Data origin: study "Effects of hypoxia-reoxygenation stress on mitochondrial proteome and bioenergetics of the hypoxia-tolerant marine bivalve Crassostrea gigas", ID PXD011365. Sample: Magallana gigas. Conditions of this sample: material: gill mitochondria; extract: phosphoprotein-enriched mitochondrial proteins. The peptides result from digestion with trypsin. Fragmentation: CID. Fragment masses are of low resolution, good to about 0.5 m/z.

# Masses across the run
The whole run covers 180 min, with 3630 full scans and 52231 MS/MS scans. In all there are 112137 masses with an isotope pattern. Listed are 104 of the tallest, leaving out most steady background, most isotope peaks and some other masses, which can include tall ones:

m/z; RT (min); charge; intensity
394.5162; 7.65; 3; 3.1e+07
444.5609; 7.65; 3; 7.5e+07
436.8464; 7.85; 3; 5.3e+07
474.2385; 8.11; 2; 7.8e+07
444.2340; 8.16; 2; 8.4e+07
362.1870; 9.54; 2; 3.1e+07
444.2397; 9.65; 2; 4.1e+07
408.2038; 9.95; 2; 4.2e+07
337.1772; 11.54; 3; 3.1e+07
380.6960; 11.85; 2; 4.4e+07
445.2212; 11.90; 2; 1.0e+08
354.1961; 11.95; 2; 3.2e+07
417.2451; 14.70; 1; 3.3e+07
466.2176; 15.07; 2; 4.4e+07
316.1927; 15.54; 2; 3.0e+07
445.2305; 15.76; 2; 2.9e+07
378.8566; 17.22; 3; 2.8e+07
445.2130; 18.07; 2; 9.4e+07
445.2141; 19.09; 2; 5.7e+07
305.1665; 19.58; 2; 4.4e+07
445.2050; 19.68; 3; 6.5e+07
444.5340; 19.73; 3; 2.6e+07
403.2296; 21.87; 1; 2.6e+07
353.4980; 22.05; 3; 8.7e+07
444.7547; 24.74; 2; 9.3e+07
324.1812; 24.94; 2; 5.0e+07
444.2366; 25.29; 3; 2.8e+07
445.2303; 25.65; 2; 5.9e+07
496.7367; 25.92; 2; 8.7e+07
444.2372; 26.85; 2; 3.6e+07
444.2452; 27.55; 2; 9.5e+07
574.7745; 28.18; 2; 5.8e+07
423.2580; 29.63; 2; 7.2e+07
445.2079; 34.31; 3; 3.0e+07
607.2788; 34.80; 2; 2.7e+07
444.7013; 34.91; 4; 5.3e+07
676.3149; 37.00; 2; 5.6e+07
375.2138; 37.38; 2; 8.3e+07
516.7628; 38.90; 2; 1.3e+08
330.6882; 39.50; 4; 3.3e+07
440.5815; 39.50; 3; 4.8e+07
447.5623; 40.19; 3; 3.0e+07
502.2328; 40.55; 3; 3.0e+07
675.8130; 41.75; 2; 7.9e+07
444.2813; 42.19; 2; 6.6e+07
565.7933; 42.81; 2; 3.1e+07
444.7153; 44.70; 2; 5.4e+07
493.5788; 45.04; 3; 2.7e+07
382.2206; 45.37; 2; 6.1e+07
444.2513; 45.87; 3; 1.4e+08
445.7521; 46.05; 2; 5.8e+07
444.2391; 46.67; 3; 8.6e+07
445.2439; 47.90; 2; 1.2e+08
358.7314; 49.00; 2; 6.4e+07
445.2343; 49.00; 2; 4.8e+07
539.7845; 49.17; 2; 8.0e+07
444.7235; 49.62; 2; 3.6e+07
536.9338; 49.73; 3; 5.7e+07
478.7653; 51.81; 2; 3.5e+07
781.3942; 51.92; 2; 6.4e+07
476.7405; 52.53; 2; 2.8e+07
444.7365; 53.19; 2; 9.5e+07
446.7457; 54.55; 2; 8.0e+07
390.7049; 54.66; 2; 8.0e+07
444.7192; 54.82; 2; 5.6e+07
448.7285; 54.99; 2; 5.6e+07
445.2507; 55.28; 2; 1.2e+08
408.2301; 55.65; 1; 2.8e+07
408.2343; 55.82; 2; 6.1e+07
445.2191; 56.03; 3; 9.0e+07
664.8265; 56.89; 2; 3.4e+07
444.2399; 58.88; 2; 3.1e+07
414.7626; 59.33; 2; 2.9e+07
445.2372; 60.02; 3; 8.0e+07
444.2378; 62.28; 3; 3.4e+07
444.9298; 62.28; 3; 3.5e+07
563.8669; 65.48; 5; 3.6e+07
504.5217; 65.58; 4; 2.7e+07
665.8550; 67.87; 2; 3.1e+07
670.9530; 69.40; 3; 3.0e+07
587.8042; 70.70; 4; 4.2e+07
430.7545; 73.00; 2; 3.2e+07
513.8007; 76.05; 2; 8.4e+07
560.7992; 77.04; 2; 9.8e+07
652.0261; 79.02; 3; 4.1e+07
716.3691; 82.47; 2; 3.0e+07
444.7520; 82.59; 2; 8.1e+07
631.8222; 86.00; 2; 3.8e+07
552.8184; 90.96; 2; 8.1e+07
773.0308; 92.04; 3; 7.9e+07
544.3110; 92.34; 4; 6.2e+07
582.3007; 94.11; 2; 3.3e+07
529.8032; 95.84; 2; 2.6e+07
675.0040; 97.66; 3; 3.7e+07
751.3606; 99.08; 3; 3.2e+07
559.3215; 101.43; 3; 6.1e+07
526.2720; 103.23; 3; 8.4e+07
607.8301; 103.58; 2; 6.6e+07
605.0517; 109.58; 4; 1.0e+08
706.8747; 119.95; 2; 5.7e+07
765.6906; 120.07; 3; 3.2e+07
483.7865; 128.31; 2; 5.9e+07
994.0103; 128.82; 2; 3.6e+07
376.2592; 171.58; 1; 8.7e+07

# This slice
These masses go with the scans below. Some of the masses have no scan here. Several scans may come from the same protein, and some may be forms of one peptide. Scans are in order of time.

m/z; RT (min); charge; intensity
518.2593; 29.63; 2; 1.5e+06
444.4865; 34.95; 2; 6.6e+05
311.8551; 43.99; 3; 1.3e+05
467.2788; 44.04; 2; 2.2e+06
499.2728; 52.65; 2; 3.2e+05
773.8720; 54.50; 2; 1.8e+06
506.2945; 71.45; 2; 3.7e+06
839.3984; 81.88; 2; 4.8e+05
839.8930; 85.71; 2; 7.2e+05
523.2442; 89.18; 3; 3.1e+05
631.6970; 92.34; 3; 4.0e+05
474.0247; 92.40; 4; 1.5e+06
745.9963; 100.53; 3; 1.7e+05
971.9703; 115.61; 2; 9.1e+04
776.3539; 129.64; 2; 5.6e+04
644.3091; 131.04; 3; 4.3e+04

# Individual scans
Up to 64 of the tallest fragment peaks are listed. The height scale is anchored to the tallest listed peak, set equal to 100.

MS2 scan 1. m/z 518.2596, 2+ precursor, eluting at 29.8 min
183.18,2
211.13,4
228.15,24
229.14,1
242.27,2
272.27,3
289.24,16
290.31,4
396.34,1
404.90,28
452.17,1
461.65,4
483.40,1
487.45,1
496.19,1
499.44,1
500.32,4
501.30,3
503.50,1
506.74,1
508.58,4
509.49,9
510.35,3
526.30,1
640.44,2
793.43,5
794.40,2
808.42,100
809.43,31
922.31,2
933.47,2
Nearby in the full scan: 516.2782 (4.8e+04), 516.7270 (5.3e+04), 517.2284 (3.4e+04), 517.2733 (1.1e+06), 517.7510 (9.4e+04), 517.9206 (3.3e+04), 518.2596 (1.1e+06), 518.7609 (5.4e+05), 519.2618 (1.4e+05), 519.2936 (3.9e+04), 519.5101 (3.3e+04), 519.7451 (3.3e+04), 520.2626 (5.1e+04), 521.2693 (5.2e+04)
Fragment annotation: b2-NH3 = 211.13; b2 = 228.15; y7^2 = 404.90; y8^2 = 461.65; precursor-H2O^2 = 509.49; y7 = 808.42; y7 M+1 = 809.43
Top hit: INPANYSEK 0.99

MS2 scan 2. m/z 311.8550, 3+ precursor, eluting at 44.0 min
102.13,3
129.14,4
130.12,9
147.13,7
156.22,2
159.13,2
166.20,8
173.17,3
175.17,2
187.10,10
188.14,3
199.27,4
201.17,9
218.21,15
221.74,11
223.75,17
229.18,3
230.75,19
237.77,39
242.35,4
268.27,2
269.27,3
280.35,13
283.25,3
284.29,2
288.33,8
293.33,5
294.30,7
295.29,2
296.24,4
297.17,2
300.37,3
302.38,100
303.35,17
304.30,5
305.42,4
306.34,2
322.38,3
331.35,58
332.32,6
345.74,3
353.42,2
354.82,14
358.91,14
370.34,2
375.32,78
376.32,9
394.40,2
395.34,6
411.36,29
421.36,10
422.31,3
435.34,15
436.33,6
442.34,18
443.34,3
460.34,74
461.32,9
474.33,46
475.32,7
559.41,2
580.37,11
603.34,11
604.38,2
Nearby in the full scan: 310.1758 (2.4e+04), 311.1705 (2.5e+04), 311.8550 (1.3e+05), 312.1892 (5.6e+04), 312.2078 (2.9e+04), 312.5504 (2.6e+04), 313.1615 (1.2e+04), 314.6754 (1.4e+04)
Fragment annotation: y1-NH3 = 130.12; y1 = 147.13; y2-NH3 = 201.17; y2 = 218.21; y4-H2O^2 = 221.74; y4^2 = 230.75; b4^2 = 237.77; y5^2 = 280.35; b5^2 = 302.38; y3 = 331.35; b6^2 = 358.91; b3 = 375.32; b3 M+1 = 376.32; y4-H2O = 442.34; y4 = 460.34; y4 M+1 = 461.32; b4 = 474.33; b4 M+1 = 475.32; y5 = 559.41; b5 = 603.34; b5 M+1 = 604.38
Top hit: RFAVELAK 0.99

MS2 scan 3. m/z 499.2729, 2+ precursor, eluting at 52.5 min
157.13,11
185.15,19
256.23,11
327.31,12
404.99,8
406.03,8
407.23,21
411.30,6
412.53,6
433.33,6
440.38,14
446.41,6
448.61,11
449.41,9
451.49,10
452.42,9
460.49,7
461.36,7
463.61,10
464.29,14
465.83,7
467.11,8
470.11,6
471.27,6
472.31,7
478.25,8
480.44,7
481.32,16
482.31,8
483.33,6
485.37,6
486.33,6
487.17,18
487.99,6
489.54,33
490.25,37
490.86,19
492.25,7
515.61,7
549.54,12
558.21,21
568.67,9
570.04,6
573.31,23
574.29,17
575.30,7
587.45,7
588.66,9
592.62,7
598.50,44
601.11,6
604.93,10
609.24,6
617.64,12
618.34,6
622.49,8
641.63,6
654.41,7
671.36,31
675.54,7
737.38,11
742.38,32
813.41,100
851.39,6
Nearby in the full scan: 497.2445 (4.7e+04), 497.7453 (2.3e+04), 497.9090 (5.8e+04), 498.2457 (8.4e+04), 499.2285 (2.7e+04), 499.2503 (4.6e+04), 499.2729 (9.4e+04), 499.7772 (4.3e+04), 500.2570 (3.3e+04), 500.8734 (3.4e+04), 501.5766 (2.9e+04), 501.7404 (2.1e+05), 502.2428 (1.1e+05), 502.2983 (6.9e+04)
Fragment annotation: a2 = 157.13; b2 = 185.15; b3 = 256.23; b4 = 327.31; y7^2 = 407.23; y3 = 411.30; b5 = 440.38; precursor-H2O^2 = 490.25; y4 = 558.21; b6 = 587.45; y5-NH3 = 654.41; y5 = 671.36; y6 = 742.38; y7 = 813.41; b8 = 851.39
Top hit: ALAALM[Oxidation]TYK 0.99

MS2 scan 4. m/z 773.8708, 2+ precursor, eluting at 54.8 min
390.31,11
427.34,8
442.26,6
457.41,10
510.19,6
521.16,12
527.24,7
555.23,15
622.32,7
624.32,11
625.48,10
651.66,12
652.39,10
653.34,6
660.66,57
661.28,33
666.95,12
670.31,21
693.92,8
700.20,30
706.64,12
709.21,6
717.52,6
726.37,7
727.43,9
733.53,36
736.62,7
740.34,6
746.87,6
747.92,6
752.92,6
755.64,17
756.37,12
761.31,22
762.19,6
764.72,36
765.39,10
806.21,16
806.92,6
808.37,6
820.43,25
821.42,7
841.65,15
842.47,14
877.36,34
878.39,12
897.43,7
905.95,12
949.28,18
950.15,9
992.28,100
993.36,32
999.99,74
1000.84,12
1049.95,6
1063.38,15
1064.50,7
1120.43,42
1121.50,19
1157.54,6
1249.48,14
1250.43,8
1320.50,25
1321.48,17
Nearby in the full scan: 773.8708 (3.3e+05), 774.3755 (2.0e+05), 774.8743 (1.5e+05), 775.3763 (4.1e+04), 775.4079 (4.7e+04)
Fragment annotation: b4 = 427.34; y5 = 521.16; a6 = 527.24; b6 = 555.23; y6 = 622.32; y14^2 = 660.66; b7 = 670.31; b8-H2O = 709.21; y15^2 = 717.52; b8 = 727.43; precursor-H2O^2 = 764.72; y8 = 820.43; y8 M+1 = 821.42; y9 = 877.36; y9 M+1 = 878.39; a10 = 897.43; y10 = 992.28; y10 M+1 = 993.36; y11 = 1063.38; y11 M+1 = 1064.50; y12 = 1120.43; y12 M+1 = 1121.50; b12 = 1157.54; y13 = 1249.48; y13 M+1 = 1250.43; y14 = 1320.50; y14 M+1 = 1321.48
Top hit: IIAEGAN[Deamidated]GPTTMGADK 0.99

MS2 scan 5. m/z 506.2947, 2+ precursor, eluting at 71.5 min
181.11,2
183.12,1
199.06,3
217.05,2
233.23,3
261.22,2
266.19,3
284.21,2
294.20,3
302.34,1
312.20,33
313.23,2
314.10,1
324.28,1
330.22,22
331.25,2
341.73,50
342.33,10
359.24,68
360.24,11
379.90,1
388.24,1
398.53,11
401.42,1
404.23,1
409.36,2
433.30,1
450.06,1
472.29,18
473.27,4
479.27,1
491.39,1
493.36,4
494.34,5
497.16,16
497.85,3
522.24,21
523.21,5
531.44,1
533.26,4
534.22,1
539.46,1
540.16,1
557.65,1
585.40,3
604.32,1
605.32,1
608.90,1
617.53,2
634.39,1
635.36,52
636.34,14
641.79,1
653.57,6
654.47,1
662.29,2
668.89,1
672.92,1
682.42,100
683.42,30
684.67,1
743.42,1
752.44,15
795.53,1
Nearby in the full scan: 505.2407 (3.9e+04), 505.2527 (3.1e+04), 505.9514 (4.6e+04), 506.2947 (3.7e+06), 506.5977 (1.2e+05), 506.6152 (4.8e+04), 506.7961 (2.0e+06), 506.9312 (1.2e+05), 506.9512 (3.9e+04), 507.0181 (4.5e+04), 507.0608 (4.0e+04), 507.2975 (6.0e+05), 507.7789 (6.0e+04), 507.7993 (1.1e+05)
Fragment annotation: b2-H2O = 199.06; b2 = 217.05; b3-H2O = 312.20; b3 = 330.22; y6^2 = 341.73; y3 = 359.24; y3 M+1 = 360.24; y7^2 = 398.53; b4-H2O = 409.36; y4 = 472.29; y4 M+1 = 473.27; precursor-H2O^2 = 497.16; b5-H2O = 522.24; b5-H2O M+1 = 523.21; y5 = 585.40; b6-H2O = 635.36; b6-H2O M+1 = 636.34; b6 = 653.57; b6 M+1 = 654.47; y6 = 682.42; y6 M+1 = 683.42
Top hit: ESIPIIPSR 0.99

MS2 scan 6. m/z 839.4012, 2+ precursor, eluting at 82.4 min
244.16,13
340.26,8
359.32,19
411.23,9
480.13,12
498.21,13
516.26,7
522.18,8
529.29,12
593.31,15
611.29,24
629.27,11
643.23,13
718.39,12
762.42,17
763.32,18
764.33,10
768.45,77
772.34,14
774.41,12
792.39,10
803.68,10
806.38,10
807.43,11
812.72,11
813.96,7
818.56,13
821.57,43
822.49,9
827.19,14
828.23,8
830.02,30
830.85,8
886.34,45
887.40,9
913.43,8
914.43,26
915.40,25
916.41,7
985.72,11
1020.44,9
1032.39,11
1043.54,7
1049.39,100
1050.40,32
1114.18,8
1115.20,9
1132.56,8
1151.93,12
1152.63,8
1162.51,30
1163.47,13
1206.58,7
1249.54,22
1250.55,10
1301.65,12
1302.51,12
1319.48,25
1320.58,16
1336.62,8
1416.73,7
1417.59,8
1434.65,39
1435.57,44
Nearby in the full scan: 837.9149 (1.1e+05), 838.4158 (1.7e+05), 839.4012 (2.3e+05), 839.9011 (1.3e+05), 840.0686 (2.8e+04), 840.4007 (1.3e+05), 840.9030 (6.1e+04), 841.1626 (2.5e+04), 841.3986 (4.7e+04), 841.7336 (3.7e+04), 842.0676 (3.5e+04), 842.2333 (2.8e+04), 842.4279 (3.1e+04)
Fragment annotation: y2 = 244.16; b4-H2O = 411.23; b5-H2O = 498.21; b5 = 516.26; y5 = 529.29; b6-H2O = 611.29; b6 = 629.27; y6 = 643.23; y13^2 = 718.39; y7 = 772.34; b7 = 792.39; precursor-H2O^2 = 830.02; y8 = 886.34; y8 M+1 = 887.40; y9-NH3 = 1032.39; y9 = 1049.39; y9 M+1 = 1050.40; b10-NH3 = 1132.56; y10 = 1162.51; y10 M+1 = 1163.47; b11 = 1206.58; y11 = 1249.54; y11 M+1 = 1250.55; b12-NH3 = 1302.51; b12 = 1319.48; y12 = 1320.58; b13-H2O = 1416.73; b13 = 1434.65; y13 = 1435.57
Top hit: EIDASIYNENGIDPK 0.99

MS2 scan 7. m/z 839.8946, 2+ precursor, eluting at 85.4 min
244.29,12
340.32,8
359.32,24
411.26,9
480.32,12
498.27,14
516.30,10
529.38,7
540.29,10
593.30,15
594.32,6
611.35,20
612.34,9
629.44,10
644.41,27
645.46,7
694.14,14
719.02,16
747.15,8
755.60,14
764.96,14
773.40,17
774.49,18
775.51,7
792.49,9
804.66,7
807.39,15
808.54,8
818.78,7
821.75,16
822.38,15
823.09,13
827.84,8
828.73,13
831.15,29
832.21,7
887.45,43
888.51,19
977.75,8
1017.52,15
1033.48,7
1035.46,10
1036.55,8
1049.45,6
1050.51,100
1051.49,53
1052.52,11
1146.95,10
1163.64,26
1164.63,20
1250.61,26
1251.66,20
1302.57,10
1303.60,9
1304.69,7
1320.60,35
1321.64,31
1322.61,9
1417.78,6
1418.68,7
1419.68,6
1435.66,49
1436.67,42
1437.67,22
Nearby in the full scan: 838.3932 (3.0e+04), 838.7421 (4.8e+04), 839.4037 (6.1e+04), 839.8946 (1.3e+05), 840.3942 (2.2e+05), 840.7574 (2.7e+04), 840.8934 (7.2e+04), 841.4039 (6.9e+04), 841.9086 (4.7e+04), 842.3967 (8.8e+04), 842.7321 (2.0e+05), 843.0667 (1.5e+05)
Against scan 6, this peptide measures about 0.99 Da heavier. Shared peaks include scan 6's b5, b6, b7, y2 and y5.
Fragment annotation: y2 = 244.29; b3-H2O = 340.32; y3 = 359.32; b4-H2O = 411.26; b5-H2O = 498.27; b5 = 516.30; y5 = 529.38; b6-H2O = 611.35; b6-H2O M+1 = 612.34; b6 = 629.44; y6 = 644.41; y6 M+1 = 645.46; y13^2 = 719.02; y7 = 773.40; b7-H2O = 774.49; b7 = 792.49; precursor-H2O^2 = 831.15; y8 = 887.45; y8 M+1 = 888.51; b9-H2O = 1017.52; y9-NH3 = 1033.48; b9 = 1035.46; b9 M+1 = 1036.55; y9 = 1050.51; y9 M+1 = 1051.49; y10 = 1163.64; y10 M+1 = 1164.63; y11 = 1250.61; y11 M+1 = 1251.66; b12-H2O = 1302.57; b12 = 1320.60; y12 = 1321.64; y12 M+1 = 1322.61; b13-H2O = 1417.78; b13 = 1435.66; y13 = 1436.67; y13 M+1 = 1437.67
Top hit: EIDASIYNEN[Deamidated]GIDPK 0.99

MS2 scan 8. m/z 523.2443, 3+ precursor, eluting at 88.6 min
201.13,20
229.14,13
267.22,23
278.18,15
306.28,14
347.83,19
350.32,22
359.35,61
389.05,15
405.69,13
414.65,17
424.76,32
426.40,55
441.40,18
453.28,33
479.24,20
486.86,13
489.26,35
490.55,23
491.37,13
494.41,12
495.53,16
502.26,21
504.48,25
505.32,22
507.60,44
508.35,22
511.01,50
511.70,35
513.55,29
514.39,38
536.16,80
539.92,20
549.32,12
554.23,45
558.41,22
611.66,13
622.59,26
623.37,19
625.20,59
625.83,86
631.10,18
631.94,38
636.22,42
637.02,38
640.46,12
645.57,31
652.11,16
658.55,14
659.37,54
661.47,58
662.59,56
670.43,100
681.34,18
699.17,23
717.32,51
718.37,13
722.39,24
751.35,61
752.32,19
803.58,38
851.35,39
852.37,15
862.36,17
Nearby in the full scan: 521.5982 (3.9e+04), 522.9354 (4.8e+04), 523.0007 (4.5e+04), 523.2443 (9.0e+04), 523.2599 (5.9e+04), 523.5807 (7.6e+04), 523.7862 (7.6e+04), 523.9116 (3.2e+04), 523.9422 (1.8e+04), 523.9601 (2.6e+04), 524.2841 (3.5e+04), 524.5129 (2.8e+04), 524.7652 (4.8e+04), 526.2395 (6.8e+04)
Fragment annotation: a2 = 201.13; b2 = 229.14; y2 = 306.28; y5^2 = 359.35; b8^2 = 426.40; y3 = 453.28; b9^2 = 507.60; y4 = 554.23; b10^2 = 558.41; b11^2 = 631.94; y11^2 = 670.43; y5 = 717.32; y5 M+1 = 718.37; b7 = 722.39; b8 = 851.35; b8 M+1 = 852.37
Top hit: DIVHSGLEYTM[Oxidation]MR 0.85; or DIVHSGLEYTMM[Oxidation]R 0.10

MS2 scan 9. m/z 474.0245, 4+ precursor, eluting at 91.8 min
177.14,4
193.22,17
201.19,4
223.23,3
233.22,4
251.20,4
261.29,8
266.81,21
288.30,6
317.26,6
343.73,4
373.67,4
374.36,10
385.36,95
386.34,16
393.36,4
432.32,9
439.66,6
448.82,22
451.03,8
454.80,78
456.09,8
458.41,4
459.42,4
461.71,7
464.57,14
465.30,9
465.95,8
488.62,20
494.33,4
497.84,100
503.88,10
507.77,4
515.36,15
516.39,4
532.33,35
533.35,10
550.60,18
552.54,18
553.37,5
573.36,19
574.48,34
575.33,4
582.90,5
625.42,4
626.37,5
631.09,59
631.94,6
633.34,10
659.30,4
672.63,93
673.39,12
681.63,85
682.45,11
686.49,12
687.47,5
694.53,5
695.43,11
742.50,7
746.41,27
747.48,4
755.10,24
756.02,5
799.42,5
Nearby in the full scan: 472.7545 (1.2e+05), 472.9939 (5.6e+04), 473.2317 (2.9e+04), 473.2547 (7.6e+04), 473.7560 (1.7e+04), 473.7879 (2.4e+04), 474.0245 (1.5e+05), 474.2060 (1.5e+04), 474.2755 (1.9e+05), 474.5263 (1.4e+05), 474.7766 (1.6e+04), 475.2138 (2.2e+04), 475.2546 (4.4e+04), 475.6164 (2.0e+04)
Fragment annotation: y3^2 = 193.22; y4^2 = 266.81; y2 = 288.30; y3 = 385.36; y3 M+1 = 386.34; b12^3 = 454.80; b13^3 = 503.88; y4-NH3 = 515.36; y4-NH3 M+1 = 516.39; y4 = 532.33; y4 M+1 = 533.35; b10^2 = 574.48; b11^2 = 631.09; y5 = 633.34; b12-H2O^2 = 672.63; b12^2 = 681.63; y6 = 746.41; y6 M+1 = 747.48; b13^2 = 755.10
Top hit: IIKPANHMIEITFPIR 0.90

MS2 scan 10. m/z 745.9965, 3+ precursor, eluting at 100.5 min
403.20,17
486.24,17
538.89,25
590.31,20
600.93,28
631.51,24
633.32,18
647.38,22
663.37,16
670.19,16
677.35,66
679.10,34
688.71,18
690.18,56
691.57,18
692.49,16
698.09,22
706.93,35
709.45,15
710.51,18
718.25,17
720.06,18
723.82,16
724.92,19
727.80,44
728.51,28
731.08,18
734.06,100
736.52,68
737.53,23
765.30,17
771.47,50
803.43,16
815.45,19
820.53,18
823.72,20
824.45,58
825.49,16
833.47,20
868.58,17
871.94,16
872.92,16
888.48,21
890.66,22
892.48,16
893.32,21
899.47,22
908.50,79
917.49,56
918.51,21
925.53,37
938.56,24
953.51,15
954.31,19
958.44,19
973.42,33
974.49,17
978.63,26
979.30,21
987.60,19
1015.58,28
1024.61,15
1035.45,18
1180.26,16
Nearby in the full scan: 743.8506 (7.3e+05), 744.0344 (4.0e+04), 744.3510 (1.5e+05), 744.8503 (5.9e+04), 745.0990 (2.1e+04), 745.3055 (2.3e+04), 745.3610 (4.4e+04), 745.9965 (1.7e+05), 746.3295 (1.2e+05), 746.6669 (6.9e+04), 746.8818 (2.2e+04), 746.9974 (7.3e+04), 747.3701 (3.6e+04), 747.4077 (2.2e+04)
Fragment annotation: b4 = 403.20; y5 = 590.31; y6 = 677.35; b13^2 = 706.93; b7 = 718.25; b14-H2O^2 = 771.47; y7 or y14^2 = 824.45; b8 = 833.47; y8-NH3 or y16-H2O^2 = 908.50; y16^2 = 917.49; y8 = 925.53; b17^2 = 938.56; y18^2 = 1024.61
Top hit: STDVGEEDYDSLTFSQTVDK 0.90

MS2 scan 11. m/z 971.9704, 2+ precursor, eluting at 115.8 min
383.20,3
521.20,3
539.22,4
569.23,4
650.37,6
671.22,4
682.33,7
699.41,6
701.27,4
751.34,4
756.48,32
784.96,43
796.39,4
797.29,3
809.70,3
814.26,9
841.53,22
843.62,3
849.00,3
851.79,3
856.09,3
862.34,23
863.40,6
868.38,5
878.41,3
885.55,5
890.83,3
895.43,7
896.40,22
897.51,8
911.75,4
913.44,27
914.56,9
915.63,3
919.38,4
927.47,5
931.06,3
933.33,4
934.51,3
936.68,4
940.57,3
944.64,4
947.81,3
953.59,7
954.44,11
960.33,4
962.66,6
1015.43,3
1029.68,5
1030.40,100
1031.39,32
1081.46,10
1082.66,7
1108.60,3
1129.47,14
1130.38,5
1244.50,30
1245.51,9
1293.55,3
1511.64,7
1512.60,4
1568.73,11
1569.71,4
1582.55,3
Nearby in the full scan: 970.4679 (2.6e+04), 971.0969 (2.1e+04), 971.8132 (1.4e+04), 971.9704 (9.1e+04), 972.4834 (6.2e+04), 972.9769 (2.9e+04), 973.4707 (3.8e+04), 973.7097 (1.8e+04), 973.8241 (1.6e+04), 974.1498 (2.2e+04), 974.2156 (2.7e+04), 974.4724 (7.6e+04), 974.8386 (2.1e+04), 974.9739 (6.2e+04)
Fragment annotation: b6-NH3 = 569.23; y6 = 650.37; b7-NH3 = 682.33; b7 = 699.41; y15^2 = 756.48; y16^2 = 784.96; b8-H2O = 796.39; b8 = 814.26; y17^2 = 841.53; y8 = 862.34; y8 M+1 = 863.40; b9-H2O = 895.43; b9-NH3 = 896.40; b9-NH3 M+1 = 897.51; b9 = 913.44; b9 M+1 = 914.56; y9 = 933.33; y10 = 1030.40; y10 M+1 = 1031.39; b11 = 1081.46; b11 M+1 = 1082.66; y11 = 1129.47; y11 M+1 = 1130.38; y12 = 1244.50; y12 M+1 = 1245.51; b13 = 1293.55; y15 = 1511.64; y15 M+1 = 1512.60; y16 = 1568.73; y16 M+1 = 1569.71
Top hit: [Carbamidomethyl]-GFIGPGIDVPAPDMGTGER 0.60

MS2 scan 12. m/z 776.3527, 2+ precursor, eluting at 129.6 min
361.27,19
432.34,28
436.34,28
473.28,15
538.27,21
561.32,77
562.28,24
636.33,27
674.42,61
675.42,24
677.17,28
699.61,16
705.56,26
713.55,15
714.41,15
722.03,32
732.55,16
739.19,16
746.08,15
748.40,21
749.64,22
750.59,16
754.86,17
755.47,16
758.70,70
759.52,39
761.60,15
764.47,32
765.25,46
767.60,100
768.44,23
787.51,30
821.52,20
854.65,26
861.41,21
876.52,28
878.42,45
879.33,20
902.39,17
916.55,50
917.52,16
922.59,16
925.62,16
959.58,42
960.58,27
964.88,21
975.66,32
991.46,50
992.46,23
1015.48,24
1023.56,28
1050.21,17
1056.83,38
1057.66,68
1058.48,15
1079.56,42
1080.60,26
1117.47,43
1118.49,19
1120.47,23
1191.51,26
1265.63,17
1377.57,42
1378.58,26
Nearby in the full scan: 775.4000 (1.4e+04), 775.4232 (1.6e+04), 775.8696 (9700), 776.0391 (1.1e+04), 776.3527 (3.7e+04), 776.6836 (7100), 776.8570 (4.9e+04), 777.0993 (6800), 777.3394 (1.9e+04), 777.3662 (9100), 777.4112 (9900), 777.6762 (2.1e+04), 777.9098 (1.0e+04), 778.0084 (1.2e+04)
Fragment annotation: y2 = 361.27; y3 = 432.34; b4 = 473.28; y4 = 561.32; y4 M+1 = 562.28; b5 = 636.33; y5 = 674.42; y5 M+1 = 675.42; b6 = 765.25; precursor-H2O^2 = 767.60; y6 = 787.51; b7-NH3 = 861.41; b7 = 878.42; b7 M+1 = 879.33; y7 = 916.55; y7 M+1 = 917.52; b8 = 991.46; b8 M+1 = 992.46; y8 = 1079.56; y8 M+1 = 1080.60; b9 = 1120.47; b10 = 1191.51; y10 = 1265.63; b11 = 1377.57; b11 M+1 = 1378.58
Top hit: [Carbamidomethyl]-DNGEYEIIEAWR 0.40

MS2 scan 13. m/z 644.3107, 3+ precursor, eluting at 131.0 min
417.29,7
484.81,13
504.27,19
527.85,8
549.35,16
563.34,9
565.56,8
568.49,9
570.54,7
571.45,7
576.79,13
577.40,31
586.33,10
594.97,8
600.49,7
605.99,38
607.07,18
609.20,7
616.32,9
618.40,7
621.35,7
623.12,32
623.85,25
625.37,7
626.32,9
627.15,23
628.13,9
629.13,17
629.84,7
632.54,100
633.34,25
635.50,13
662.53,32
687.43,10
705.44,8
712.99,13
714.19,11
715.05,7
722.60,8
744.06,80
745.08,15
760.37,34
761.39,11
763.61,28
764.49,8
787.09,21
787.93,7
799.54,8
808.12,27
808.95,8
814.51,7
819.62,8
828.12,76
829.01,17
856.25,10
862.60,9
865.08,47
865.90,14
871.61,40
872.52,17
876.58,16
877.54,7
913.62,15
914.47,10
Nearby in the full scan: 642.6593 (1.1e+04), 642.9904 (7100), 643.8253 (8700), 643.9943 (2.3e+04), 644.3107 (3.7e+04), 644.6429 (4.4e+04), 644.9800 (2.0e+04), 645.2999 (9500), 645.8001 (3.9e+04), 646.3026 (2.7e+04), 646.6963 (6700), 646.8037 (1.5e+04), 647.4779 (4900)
Fragment annotation: y3 = 417.29; y4 = 504.27; b9-H2O^2 = 527.85; y9^2 = 549.35; b10-H2O^2 = 577.40; b10^2 = 586.33; y10^2 = 605.99; y5 = 632.54; y5 M+1 = 633.34; y11^2 = 662.53; b12-H2O^2 = 705.44; y12^2 = 744.06; y6 = 760.37; y6 M+1 = 761.39; y13^2 = 808.12; b14^2 = 814.51; y14^2 = 865.08
Top hit: DSNQYLLESVQQSLER + a sodium ion in place of a proton (+21.982 Da) (site open) 0.90

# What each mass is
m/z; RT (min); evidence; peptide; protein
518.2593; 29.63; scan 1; INPANYSEK; glutamate dehydrogenase [NAD(P)(+)] (K1QRQ2)
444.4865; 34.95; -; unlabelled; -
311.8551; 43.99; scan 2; RFAVELAK; glutamate dehydrogenase [NAD(P)(+)] (K1QRQ2)
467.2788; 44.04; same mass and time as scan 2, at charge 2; RFAVELAK; glutamate dehydrogenase [NAD(P)(+)] (K1QRQ2)
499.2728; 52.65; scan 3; ALAALM[Oxidation]TYK; glutamate dehydrogenase [NAD(P)(+)] (K1QRQ2)
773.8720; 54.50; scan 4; IIAEGAN[Deamidated]GPTTMGADK; glutamate dehydrogenase [NAD(P)(+)] (K1QRQ2)
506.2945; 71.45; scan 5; ESIPIIPSR; glutamate dehydrogenase [NAD(P)(+)] (K1QRQ2)
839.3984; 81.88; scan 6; EIDASIYNENGIDPK; glutamate dehydrogenase [NAD(P)(+)] (K1QRQ2)
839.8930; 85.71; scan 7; EIDASIYNEN[Deamidated]GIDPK; glutamate dehydrogenase [NAD(P)(+)] (K1QRQ2)
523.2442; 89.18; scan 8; DIVHSGLEYTM[Oxidation]MR (site uncertain); glutamate dehydrogenase [NAD(P)(+)] (K1QRQ2)
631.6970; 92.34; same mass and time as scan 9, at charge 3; IIKPANHMIEITFPIR; glutamate dehydrogenase [NAD(P)(+)] (K1QRQ2)
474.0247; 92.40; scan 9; IIKPANHMIEITFPIR; glutamate dehydrogenase [NAD(P)(+)] (K1QRQ2)
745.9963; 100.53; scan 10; STDVGEEDYDSLTFSQTVDK; glutamate dehydrogenase [NAD(P)(+)] (K1QRQ2)
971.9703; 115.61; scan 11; [Carbamidomethyl]-GFIGPGIDVPAPDMGTGER (uncertain); glutamate dehydrogenase [NAD(P)(+)] (K1QRQ2), if the peptide is right
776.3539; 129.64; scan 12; [Carbamidomethyl]-DNGEYEIIEAWR (only a guess); glutamate dehydrogenase [NAD(P)(+)] (K1QRQ2), if the peptide is right
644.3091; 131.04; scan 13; DSNQYLLESVQQSLER plus a sodium ion in place of a proton (+21.982 Da), site not determined; glutamate dehydrogenase [NAD(P)(+)] (K1QRQ2)

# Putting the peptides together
- Scans 1, 2, 3, 4, 5, 6, 7, 8, 9, 10 and 13: 10 peptides of glutamate dehydrogenase [NAD(P)(+)] (CGI_10017227, K1QRQ2, Magallana gigas). These scans cover residues 36-55, 91-106, 146-154, 171-179, 187-194, 315-329, 383-398, 444-459, 467-475 and 488-500 of its 542 residues. Scans 11 and 12 may belong here too.